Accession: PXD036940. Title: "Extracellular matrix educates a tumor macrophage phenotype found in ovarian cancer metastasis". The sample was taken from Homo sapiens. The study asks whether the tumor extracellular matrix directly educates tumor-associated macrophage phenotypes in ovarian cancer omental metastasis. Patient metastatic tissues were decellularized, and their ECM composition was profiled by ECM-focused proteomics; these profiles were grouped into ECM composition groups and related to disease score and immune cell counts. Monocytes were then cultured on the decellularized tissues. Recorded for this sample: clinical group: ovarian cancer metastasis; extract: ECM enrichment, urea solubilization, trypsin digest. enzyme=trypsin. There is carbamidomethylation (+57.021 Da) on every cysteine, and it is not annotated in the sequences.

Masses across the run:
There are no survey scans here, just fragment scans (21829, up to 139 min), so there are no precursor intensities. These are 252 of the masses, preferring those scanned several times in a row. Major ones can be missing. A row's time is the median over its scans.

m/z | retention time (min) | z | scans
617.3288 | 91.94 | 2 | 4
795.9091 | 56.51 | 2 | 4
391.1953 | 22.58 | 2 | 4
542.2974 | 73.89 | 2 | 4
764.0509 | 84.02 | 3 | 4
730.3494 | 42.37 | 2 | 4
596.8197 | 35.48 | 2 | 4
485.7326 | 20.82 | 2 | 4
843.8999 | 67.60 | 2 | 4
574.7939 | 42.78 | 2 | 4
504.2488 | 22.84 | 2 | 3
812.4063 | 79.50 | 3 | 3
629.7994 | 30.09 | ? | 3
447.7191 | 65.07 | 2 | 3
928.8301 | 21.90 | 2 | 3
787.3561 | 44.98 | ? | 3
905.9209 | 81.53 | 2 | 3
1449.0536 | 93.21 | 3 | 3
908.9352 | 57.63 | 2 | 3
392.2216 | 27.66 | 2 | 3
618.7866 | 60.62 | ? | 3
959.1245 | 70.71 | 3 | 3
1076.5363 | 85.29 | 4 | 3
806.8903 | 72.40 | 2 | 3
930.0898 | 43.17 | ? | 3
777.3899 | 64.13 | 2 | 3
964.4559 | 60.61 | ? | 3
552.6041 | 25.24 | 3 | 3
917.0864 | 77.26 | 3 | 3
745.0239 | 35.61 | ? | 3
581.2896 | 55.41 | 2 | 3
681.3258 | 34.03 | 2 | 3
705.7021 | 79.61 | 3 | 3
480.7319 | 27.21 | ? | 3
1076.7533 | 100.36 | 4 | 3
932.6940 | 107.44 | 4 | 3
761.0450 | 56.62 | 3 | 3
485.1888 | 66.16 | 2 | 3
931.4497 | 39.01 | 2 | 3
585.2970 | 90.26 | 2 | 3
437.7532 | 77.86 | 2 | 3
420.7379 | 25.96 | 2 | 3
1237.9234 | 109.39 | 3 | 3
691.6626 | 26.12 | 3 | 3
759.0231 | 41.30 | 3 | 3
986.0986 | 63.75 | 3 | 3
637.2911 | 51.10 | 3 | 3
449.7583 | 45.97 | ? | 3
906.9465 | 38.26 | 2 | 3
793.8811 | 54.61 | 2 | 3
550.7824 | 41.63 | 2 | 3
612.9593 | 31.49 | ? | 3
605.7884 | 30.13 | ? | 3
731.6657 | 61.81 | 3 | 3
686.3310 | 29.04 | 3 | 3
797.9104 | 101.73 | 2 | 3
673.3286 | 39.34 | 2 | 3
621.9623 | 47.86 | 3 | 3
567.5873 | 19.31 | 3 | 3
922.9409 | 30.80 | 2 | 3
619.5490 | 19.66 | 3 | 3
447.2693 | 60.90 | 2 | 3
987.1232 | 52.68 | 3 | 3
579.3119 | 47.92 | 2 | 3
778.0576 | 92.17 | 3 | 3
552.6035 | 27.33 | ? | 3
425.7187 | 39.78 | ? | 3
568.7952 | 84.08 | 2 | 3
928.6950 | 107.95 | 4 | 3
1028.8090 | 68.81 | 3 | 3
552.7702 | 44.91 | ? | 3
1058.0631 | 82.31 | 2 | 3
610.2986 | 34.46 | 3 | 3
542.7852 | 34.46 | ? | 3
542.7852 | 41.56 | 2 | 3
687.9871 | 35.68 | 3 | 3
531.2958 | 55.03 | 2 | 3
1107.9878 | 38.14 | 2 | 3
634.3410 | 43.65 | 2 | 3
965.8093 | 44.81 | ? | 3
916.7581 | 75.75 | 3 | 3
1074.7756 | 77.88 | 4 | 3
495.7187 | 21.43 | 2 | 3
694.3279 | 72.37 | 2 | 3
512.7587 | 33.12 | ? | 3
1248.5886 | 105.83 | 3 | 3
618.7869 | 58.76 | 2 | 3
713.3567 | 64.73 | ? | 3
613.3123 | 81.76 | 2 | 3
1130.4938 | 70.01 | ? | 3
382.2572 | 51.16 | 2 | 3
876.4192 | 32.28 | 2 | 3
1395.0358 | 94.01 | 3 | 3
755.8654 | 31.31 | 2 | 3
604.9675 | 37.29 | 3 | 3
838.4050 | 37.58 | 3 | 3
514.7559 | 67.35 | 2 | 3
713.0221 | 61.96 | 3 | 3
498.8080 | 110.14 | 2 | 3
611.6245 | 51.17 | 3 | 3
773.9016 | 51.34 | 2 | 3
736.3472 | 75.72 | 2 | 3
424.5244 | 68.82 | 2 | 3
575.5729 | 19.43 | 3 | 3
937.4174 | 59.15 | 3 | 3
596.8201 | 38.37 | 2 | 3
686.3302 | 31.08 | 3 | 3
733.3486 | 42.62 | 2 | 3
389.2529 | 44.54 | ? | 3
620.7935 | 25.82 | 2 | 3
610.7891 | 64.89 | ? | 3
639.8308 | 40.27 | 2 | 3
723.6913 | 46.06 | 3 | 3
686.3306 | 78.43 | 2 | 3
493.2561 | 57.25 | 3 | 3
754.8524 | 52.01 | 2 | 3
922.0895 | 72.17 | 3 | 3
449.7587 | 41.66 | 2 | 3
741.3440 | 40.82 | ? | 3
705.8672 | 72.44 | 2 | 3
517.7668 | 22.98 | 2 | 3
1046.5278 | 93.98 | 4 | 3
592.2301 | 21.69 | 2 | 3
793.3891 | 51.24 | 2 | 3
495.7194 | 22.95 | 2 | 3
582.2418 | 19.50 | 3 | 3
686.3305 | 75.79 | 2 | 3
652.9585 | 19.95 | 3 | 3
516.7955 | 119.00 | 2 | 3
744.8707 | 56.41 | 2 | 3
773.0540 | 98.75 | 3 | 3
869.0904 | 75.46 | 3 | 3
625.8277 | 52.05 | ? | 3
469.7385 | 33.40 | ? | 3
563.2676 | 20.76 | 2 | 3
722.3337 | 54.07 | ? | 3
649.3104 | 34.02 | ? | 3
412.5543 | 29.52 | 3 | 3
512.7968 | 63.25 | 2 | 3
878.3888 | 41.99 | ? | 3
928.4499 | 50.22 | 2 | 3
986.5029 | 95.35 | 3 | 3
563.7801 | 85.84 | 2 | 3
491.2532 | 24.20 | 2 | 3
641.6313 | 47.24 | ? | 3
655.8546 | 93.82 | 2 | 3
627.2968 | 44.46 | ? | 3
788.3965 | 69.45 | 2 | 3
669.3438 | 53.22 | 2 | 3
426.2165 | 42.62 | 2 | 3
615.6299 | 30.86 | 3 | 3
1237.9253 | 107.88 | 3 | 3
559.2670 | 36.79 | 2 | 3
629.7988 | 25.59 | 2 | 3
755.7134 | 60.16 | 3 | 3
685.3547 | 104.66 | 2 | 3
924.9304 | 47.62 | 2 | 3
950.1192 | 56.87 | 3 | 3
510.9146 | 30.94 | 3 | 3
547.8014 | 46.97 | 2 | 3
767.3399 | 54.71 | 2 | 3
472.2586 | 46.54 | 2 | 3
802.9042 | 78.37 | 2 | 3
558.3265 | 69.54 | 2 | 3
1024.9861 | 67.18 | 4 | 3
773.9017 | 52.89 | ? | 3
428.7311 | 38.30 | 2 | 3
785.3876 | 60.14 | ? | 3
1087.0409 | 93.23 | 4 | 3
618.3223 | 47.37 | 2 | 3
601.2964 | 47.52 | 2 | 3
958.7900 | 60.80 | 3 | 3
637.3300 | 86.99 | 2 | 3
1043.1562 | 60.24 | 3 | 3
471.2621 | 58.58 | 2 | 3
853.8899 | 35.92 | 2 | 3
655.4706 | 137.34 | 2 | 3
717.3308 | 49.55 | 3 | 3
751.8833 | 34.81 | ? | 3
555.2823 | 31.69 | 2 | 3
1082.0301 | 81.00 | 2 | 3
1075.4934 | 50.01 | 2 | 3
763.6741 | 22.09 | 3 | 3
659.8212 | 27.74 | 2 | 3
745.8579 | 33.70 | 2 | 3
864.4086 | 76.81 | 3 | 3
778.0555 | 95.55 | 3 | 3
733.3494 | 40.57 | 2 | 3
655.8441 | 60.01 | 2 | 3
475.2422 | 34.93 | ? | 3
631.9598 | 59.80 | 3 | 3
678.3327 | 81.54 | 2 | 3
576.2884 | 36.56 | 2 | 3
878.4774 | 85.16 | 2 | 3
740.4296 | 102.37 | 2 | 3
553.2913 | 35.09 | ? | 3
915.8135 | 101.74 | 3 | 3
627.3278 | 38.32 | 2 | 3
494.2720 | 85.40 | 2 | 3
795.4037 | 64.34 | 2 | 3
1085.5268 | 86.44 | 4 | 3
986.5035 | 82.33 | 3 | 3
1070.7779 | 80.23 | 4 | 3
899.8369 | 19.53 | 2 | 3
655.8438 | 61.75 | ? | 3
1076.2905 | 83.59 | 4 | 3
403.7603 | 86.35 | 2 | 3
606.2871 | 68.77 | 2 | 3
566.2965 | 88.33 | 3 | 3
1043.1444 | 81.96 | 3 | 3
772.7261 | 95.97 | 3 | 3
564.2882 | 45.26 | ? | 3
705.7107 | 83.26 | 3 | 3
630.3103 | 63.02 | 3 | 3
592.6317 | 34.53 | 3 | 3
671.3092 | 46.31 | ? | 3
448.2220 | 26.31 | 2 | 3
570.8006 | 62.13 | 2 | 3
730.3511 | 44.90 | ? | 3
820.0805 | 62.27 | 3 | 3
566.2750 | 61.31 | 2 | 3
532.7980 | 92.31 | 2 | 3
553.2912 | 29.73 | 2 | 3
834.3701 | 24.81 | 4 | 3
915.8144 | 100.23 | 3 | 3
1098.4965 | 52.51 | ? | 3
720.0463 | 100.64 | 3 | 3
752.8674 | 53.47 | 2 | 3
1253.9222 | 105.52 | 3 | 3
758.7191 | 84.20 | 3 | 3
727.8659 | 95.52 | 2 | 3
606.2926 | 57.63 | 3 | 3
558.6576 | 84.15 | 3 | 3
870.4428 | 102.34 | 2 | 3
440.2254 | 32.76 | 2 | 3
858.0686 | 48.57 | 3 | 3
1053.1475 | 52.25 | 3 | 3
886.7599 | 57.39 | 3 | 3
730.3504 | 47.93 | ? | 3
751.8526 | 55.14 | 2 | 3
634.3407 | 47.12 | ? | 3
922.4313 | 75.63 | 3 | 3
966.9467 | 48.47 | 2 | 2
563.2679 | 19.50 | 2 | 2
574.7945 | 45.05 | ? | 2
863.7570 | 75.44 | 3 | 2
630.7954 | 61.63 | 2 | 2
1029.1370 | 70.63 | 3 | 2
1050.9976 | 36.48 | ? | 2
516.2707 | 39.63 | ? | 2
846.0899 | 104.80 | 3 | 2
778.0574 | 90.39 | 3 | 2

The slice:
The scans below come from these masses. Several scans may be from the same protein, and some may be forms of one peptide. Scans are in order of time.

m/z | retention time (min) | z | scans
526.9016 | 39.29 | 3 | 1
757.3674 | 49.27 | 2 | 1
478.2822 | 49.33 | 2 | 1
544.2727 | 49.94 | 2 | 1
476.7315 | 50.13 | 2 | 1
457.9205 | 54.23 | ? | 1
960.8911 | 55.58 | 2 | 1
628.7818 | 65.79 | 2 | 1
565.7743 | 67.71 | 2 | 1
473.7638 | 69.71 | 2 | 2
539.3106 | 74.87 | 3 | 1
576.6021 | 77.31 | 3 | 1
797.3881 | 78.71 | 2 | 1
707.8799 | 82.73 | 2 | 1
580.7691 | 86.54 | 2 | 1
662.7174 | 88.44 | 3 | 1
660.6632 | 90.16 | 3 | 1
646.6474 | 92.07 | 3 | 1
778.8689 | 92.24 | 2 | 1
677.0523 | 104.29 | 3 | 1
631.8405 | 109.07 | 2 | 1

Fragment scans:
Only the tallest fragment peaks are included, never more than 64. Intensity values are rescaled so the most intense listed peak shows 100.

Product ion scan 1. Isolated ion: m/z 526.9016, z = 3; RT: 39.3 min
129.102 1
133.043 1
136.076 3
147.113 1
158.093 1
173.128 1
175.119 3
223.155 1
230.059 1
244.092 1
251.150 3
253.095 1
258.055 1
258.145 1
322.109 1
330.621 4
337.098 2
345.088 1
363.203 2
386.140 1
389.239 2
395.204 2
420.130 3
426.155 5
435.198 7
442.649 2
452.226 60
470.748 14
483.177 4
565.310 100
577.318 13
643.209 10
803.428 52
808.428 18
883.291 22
Ions assigned:
  175.119 y1
  395.204 y3
  452.226 y4
  565.310 y5
  426.155 b3
  483.177 b4
  643.209 b5
  322.109 b5++
  386.140 b6++
  158.093 y1-NH3
  435.198 y4-NH3
  133.043 a1
  136.076 Imm-Y
Candidate: CQHGCQNQLGGYR with an M+1 precursor (0.85); alternatively something unlisted (0.15)

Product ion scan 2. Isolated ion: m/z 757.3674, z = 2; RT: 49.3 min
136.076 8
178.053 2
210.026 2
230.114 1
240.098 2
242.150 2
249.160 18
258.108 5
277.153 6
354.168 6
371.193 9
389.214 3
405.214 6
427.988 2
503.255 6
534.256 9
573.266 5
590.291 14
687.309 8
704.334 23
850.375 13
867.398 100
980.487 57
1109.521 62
Ions assigned:
  389.214 y3
  503.255 y4
  590.291 y5
  704.334 y6
  867.398 y7
  980.487 y8
  1109.521 y9
  277.153 b2
  405.214 b3
  534.256 b4
  573.266 y5-NH3
  687.309 y6-NH3
  850.375 y7-NH3
  249.160 a2
  230.114 int. QE-CO
  240.098 int. QE-H2O
  242.150 int. LQ
  258.108 int. QE
  371.193 int. LQE
  136.076 Imm-Y
Candidate: YLQEIYNSNNQK (0.99)

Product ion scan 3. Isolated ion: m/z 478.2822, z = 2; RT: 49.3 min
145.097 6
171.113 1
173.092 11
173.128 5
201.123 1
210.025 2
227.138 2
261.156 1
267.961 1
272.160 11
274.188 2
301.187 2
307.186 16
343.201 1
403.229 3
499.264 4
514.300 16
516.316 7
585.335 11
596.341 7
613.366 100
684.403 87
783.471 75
Ions assigned:
  274.188 y2
  403.229 y3
  516.316 y4
  613.366 y5
  307.186 y5++
  684.403 y6
  783.471 y7
  173.092 b2
  272.160 b3
  343.201 b4
  596.341 y5-NH3
  145.097 a2
  171.113 int. AV
Candidate: TAVAPIERV (0.99)

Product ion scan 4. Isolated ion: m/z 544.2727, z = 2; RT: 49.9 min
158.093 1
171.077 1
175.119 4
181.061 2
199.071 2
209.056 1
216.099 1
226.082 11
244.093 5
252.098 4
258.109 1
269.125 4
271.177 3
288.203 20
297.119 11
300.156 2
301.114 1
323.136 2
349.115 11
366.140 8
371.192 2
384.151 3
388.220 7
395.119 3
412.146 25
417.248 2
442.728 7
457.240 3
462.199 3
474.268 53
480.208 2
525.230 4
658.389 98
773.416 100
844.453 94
Ions assigned:
  175.119 y1
  288.203 y2
  417.248 y3
  474.268 y4
  658.389 y6
  773.416 y7
  844.453 y8
  244.093 b2
  158.093 y1-NH3
  271.177 y2-NH3
  457.240 y4-NH3
  226.082 b2-H2O
  297.119 b3-H2O
  412.146 b4-H2O
  525.230 b5-H2O
  216.099 a2
  258.109 int. AGE
  300.156 int. ADL
  301.114 int. NAD
  371.192 int. ADLA
Candidate: ENADLAGELR (0.99)

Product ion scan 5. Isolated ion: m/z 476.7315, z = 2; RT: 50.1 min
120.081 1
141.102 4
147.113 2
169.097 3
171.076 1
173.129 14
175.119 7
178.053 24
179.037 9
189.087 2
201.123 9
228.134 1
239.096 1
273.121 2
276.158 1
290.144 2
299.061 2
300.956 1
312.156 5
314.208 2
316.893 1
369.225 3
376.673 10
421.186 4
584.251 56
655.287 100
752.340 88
Ions assigned:
  175.119 y1
  290.144 y2
  421.186 y3
  584.251 y4
  655.287 y5
  752.340 y6
  376.673 y6++
  201.123 b2
  273.121 y2-NH3
  173.129 a2
  141.102 int. PA-CO
  169.097 int. PA
Candidate: SLPAYMDR (0.99)

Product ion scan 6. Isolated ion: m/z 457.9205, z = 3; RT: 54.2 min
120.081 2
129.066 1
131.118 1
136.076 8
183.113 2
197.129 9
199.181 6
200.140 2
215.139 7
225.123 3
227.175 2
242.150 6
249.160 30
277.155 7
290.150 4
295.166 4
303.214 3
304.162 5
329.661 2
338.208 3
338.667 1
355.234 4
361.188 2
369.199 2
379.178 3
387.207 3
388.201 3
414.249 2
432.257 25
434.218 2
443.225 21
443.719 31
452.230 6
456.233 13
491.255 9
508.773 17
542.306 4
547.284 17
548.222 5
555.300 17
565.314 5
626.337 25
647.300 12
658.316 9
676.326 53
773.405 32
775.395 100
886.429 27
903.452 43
Ions assigned:
  303.214 y2
  432.257 y3
  547.284 y4
  676.326 y5
  338.667 y5++
  775.395 y6
  388.201 y6++
  903.452 y7
  452.230 y7++
  508.773 y8++
  565.314 y9++
  414.249 y3-H2O
  658.316 y5-H2O
  329.661 y5-H2O++
  886.429 y7-NH3
  443.225 y7-H2O++
  443.719 y7-NH3++
  225.123 b2-H2O
  338.208 b3-H2O
  215.139 a2
  199.181 int. IL-CO
  227.175 int. IL
  242.150 int. LQ
  355.234 int. LLQ
Candidate: EILLQVEDERK (0.99)

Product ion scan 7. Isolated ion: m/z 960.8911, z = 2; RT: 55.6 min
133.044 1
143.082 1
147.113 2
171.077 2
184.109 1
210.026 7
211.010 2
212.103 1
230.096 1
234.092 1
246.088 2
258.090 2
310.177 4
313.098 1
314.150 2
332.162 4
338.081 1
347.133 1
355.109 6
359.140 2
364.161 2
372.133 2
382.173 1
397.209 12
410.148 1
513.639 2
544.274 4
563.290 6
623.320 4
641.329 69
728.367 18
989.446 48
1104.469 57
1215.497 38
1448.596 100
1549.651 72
Ions assigned:
  147.113 y1
  310.177 y2
  397.209 y3
  544.274 y4
  641.329 y5
  728.367 y6
  989.446 y8
  1104.469 y9
  1448.596 y12
  1549.651 y13
  212.103 b2
  372.133 b3
  623.320 y5-H2O
  1215.497 y10-NH3
  355.109 b3-NH3
  184.109 a2
  230.096 int. PC-CO
  258.090 int. PC
  314.150 int. SPF-H2O
  332.162 int. SPF
  359.140 int. PCT
  133.044 Imm-C(cam)
Candidate: NPCTSEQN[Deamidated]CTSPFSYK (0.99)

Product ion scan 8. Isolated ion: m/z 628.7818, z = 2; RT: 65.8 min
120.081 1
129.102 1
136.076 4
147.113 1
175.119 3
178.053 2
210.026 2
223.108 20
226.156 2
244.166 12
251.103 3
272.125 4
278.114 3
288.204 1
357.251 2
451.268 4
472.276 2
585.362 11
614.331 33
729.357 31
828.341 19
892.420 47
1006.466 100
Ions assigned:
  175.119 y1
  288.204 y2
  451.268 y3
  614.331 y4
  729.357 y5
  892.420 y6
  1006.466 y7
  251.103 b2
  223.108 a2
  278.114 int. YN
  136.076 Imm-Y
Candidate: SYNYDYYIR (0.99)

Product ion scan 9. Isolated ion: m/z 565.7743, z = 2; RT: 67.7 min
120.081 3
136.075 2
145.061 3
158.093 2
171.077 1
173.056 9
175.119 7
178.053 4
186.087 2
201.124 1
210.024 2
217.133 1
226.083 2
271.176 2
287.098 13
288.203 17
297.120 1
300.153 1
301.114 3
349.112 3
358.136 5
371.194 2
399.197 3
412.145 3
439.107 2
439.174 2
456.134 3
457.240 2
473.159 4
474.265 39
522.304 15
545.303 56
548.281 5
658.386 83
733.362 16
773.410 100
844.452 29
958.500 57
Relative to scan 4, this peptide measures about 43.00 Da heavier. The peaks in common include scan 4's y1, y2, y4, y6, y7 and y8. Moved by the same mass: that scan's b2 to 287.098.
Ions assigned:
  175.119 y1
  288.203 y2
  474.265 y4
  545.303 y5
  658.386 y6
  773.410 y7
  844.452 y8
  958.500 y9
  173.056 b1
  287.098 b2
  358.136 b3
  473.159 b4
  158.093 y1-NH3
  271.176 y2-NH3
  457.240 y4-NH3
  456.134 b4-NH3
  145.061 a1
  186.087 int. NA
  300.153 int. ADL
  301.114 int. NAD
  371.194 int. ADLA
Candidate: [Carbamyl]-ENADLAGELR (0.90)

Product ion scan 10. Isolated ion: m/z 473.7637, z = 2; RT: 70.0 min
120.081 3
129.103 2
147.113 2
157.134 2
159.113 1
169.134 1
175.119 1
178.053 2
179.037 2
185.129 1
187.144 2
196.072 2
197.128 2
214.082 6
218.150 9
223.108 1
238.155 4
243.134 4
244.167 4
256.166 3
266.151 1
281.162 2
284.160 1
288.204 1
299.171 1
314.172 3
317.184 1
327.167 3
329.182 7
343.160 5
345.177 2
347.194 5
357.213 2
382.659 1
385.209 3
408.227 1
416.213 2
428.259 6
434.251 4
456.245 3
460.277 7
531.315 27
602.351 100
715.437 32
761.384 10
Ions assigned:
  147.113 y1
  218.150 y2
  347.194 y3
  460.277 y4
  531.315 y5
  602.351 y6
  715.437 y7
  345.177 b3
  416.213 b4
  129.103 y1-H2O
  329.182 y3-H2O
  214.082 b2-H2O
  327.167 b3-H2O
  317.184 a3
  157.134 int. IA-CO
  185.129 int. IA
  243.134 int. LE
  256.166 int. IAA
  314.172 int. ALE
  357.213 int. TIAA
  385.209 int. AALE
Candidate: [Carbamyl]-STIAALEAK (0.85); alternatively something unlisted (0.15)

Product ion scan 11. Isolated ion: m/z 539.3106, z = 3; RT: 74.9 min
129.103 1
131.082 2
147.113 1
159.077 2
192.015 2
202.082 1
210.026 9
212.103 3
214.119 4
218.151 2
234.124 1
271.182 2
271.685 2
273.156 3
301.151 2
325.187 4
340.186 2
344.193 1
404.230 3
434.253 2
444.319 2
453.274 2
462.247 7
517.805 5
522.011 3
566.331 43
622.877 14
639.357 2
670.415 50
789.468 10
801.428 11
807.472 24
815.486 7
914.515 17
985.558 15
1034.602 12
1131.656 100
Ions assigned:
  147.113 y1
  218.151 y2
  444.319 y4
  670.415 y6
  807.472 y7
  1034.602 y9
  517.805 y9++
  1131.656 y10
  566.331 y10++
  622.877 y11++
  159.077 b2
  129.103 y1-H2O
  789.468 y7-H2O
  131.082 a2
  202.082 int. SGG
  212.103 int. PN
  214.119 int. GGV
  301.151 int. SGGV
  325.187 int. LPN
  340.186 int. PEL
  453.274 int. PELL
  462.247 int. PNIH
Candidate: ASGGVLPNIHPELLAK (0.99)

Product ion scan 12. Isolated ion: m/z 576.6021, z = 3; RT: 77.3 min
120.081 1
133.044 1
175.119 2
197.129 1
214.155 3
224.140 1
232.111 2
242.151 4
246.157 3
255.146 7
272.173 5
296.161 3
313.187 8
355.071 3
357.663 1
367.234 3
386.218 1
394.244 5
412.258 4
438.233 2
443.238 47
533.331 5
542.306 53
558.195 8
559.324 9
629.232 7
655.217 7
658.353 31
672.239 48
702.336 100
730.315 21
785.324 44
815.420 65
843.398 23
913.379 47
Ions assigned:
  175.119 y1
  272.173 y2
  386.218 y3
  443.238 y4
  542.306 y5
  702.336 y6
  815.420 y7
  558.195 b4
  672.239 b5
  785.324 b6
  913.379 b7
  255.146 y2-NH3
  655.217 b5-NH3
  214.155 int. LQ-CO
  242.151 int. LQ
  120.081 Imm-F
  133.044 Imm-C(cam)
Candidate: [Carbamyl]-DFDHNLQLCVGNPR (0.85); alternatively something unlisted (0.15)

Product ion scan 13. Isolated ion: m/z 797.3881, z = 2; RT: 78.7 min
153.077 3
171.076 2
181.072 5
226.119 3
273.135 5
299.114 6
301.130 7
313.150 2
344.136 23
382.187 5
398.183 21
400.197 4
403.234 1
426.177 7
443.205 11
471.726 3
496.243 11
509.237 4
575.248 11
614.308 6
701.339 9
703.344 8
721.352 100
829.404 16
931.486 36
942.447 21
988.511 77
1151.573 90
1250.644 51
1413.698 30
Ions assigned:
  496.243 y4
  721.352 y6
  931.486 y8
  988.511 y9
  1151.573 y10
  1250.644 y11
  1413.698 y12
  181.072 b1
  344.136 b2
  443.205 b3
  703.344 y6-H2O
  153.077 a1
  226.119 int. PQ
  313.150 int. PQS
  575.248 int. PQSFD
Candidate: [Carbamyl]-HYVYGPLPQSFDK (0.85); alternatively something unlisted (0.15)

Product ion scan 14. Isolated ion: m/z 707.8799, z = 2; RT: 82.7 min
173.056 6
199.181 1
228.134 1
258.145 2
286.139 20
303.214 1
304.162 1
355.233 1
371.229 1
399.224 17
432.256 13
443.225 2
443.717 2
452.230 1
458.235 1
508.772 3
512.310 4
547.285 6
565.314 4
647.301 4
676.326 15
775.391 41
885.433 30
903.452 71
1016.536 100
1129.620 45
Compared with scan 6, this peptide measures about 43.01 Da heavier. Recurring here: that scan's y3, y4, y5, y6, y7, y7++, y8++ and y9++.
Ions assigned:
  303.214 y2
  432.256 y3
  547.285 y4
  676.326 y5
  775.391 y6
  903.452 y7
  452.230 y7++
  1016.536 y8
  508.772 y8++
  1129.620 y9
  565.314 y9++
  173.056 b1
  286.139 b2
  399.224 b3
  512.310 b4
  885.433 y7-H2O
  443.225 y7-H2O++
  443.717 y7-NH3++
  258.145 a2
  371.229 a3
  228.134 int. QV
  355.233 int. LLQ
Candidate: [Carbamyl]-EILLQVEDERK (0.90)

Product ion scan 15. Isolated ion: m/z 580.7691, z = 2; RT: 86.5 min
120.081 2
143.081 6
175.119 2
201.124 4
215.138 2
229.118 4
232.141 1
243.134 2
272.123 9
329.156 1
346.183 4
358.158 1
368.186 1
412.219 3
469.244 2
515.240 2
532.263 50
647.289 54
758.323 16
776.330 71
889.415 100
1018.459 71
Ions assigned:
  175.119 y1
  232.141 y2
  346.183 y3
  532.263 y4
  647.289 y5
  776.330 y6
  889.415 y7
  1018.459 y8
  143.081 b1
  272.123 b2
  329.156 y3-NH3
  515.240 y4-NH3
  758.323 y6-H2O
  215.138 int. EL-CO
  243.134 int. EL
  358.158 int. LED
Candidate: [Carbamyl]-VELEDWNGR (0.90)

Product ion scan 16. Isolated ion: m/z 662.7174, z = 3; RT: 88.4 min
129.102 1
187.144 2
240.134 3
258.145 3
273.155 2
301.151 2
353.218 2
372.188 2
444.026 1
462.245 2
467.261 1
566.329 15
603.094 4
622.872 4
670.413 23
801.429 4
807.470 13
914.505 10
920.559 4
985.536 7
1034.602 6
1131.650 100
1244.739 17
Against scan 11, the neutral mass is about 370.22 Da heavier. Recurring here: scan 11's y6, y7, y9, y10, y10++ and y11++.
Ions assigned:
  670.413 y6
  807.470 y7
  920.559 y8
  1034.602 y9
  1131.650 y10
  566.329 y10++
  1244.739 y11
  622.872 y11++
  258.145 b3
  240.134 b3-H2O
  353.218 b4-H2O
  129.102 a2
  301.151 int. SGGV
  462.245 int. PNIH
Candidate: GVTIASGGVLPNIHPELLAK (0.90)

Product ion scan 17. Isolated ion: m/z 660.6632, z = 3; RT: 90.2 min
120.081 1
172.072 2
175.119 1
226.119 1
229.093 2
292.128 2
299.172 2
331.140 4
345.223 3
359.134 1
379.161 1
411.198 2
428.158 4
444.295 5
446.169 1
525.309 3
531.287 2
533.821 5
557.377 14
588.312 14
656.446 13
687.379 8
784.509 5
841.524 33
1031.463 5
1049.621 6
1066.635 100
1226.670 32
Ions assigned:
  175.119 y1
  345.223 y3
  444.295 y4
  557.377 y5
  656.446 y6
  784.509 y7
  841.524 y8
  1066.635 y10
  533.821 y10++
  1226.670 y11
  172.072 b1
  229.093 b2
  525.309 y10-NH3++
  359.134 b3-NH3
  446.169 b4-NH3
  226.119 int. PQ
  292.128 int. YQ
  379.161 int. SYQ
  411.198 int. PQGQ
  120.081 Imm-F
Candidate: [Carbamyl]-QGFSYQCPQGQVIVAVR (0.85); alternatively something unlisted (0.15)

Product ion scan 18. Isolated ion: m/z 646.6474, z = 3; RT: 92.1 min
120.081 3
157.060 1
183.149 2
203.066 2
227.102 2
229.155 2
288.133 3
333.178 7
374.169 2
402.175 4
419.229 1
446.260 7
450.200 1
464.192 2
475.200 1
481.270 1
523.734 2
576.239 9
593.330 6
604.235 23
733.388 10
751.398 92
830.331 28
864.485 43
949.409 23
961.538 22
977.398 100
Ions assigned:
  333.178 y3
  446.260 y4
  593.330 y5
  751.398 y7
  864.485 y8
  961.538 y9
  481.270 y9++
  203.066 b2
  604.235 b5
  830.331 b7
  977.398 b8
  733.388 y7-H2O
  576.239 a5
  949.409 a8
  227.102 int. PE
  374.169 int. PEF
  402.175 int. TYH
  419.229 int. LGTF
  120.081 Imm-F
Candidate: SDTYHPEFPLGTFIGEK (0.99)

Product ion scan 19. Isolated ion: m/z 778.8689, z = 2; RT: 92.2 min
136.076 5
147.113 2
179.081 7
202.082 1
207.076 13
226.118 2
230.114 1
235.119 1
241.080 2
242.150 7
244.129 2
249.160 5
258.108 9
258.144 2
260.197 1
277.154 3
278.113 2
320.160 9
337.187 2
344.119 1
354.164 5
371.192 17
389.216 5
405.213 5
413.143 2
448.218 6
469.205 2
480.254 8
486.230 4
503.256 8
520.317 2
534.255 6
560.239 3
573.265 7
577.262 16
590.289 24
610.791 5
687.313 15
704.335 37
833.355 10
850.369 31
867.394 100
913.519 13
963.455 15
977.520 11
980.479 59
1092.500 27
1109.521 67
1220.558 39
Against scan 2, this peptide measures about 43.00 Da heavier. Shared peaks include that scan's y3, y4, y5, y6, y7, y8 and y9. Shifted by that mass: scan 2's b2 to 320.160, b3 to 448.218, b4 to 577.262.
Ions assigned:
  147.113 y1
  389.216 y3
  503.256 y4
  590.289 y5
  704.335 y6
  867.394 y7
  980.479 y8
  1109.521 y9
  207.076 b1
  320.160 b2
  448.218 b3
  577.262 b4
  258.144 y2-NH3
  486.230 y4-NH3
  573.265 y5-NH3
  850.369 y7-NH3
  963.455 y8-NH3
  1092.500 y9-NH3
  1220.558 y10-NH3
  560.239 b4-NH3
  179.081 a1
  202.082 int. NS
  230.114 int. QE-CO
  242.150 int. LQ
  249.160 int. IY-CO
  258.108 int. QE
  277.154 int. IY
  278.113 int. YN
  371.192 int. LQE
  534.255 int. QEIY
  136.076 Imm-Y
Candidate: [Carbamyl]-YLQEIYNSNNQK (0.90)

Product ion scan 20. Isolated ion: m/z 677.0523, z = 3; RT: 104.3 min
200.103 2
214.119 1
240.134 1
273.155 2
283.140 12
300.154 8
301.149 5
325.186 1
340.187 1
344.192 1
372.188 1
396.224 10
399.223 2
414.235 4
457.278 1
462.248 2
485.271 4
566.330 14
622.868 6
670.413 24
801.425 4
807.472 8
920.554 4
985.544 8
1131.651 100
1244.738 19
Ions assigned:
  670.413 y6
  807.472 y7
  920.554 y8
  1131.651 y10
  566.330 y10++
  1244.738 y11
  622.868 y11++
  200.103 b2
  301.149 b3
  414.235 b4
  485.271 b5
  283.140 b3-H2O
  396.224 b4-H2O
  273.155 a3
  457.278 a5
  214.119 int. GGV
  325.186 int. LPN
  340.187 int. PEL
  462.248 int. PNIH
Candidate: [Carbamyl]-GVTIASGGVLPNIHPELLAK (0.40); alternatively something unlisted (0.60)

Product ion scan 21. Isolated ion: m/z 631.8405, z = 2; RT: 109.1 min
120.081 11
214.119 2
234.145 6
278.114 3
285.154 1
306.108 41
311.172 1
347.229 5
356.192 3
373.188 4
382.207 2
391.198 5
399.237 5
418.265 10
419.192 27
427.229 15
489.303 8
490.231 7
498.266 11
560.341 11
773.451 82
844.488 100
Ions assigned:
  234.145 y2
  347.229 y3
  418.265 y4
  489.303 y5
  560.341 y6
  773.451 y9
  844.488 y10
  306.108 b2
  419.192 b3
  490.231 b4
  278.114 a2
  391.198 a3
  214.119 int. GGV
  285.154 int. AGGV
  120.081 Imm-F
Candidate: [Carbamyl]-DFLAGGVAAAISK (0.85); alternatively something unlisted (0.15)

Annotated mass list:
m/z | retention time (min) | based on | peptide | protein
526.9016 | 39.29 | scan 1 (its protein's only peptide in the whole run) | CQHGCQNQLGGYR with an M+1 precursor | FBN3 (rests on one peptide)
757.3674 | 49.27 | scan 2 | YLQEIYNSNNQK | FGG
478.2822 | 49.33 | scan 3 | TAVAPIERV | SLC25A5 (or a close relative)
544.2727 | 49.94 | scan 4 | ENADLAGELR | MYH11
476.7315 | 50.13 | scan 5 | SLPAYMDR | COX4I1
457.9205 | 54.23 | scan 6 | EILLQVEDERK | MYH11
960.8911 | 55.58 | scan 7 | NPCTSEQN[Deamidated]CTSPFSYK | ITGB1
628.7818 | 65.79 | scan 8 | SYNYDYYIR | DPT
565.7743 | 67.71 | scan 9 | [Carbamyl]-ENADLAGELR | MYH11
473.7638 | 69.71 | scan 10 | [Carbamyl]-STIAALEAK | MYH11
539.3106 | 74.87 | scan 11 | ASGGVLPNIHPELLAK | MACROH2A1
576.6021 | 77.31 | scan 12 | [Carbamyl]-DFDHNLQLCVGNPR | CMA1
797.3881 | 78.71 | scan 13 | [Carbamyl]-HYVYGPLPQSFDK | COX4I1
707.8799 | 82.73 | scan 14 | [Carbamyl]-EILLQVEDERK | MYH11
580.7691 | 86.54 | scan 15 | [Carbamyl]-VELEDWNGR | FGG
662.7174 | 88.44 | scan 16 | GVTIASGGVLPNIHPELLAK | MACROH2A1
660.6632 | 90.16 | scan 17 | [Carbamyl]-QGFSYQCPQGQVIVAVR | DPT
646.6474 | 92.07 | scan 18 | SDTYHPEFPLGTFIGEK | COL6A6
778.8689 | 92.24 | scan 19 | [Carbamyl]-YLQEIYNSNNQK | FGG
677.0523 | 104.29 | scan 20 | [Carbamyl]-GVTIASGGVLPNIHPELLAK (only a guess) | MACROH2A1, if the peptide is right
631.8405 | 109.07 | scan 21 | [Carbamyl]-DFLAGGVAAAISK | SLC25A5

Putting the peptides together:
- Scans 2, 15 and 19: 2 peptides of Fibrinogen gamma chain (FGG, P02679). These scans cover residues 135-146 and 274-282 of its 453 residues.
- Scans 3 and 21: 2 peptides of ADP/ATP translocase 2 (SLC25A5, P05141). These scans cover residues 11-32 of its 298 residues. 1 of the peptides could also come from a close relative.
- Scans 4, 6, 9, 10 and 14: 3 peptides of Myosin-11 (MYH11, P35749). These scans cover residues 1232-1241, 1814-1822 and 1853-1863 of its 1972 residues.
- Scans 5 and 13: 2 peptides of Cytochrome c oxidase subunit 4 isoform 1, mitochondrial (COX4I1, P13073). These scans cover residues 34-41 and 123-135 of its 169 residues.
- Scans 8 and 17: 2 peptides of Dermatopontin (DPT, Q07507). These scans cover residues 44-60 and 161-169 of its 201 residues.
- Scans 11 and 16: 2 peptides of Core histone macro-H2A.1 (MACROH2A1, O75367). These scans cover residues 97-116 of its 369 residues. Scan 20 may belong here too.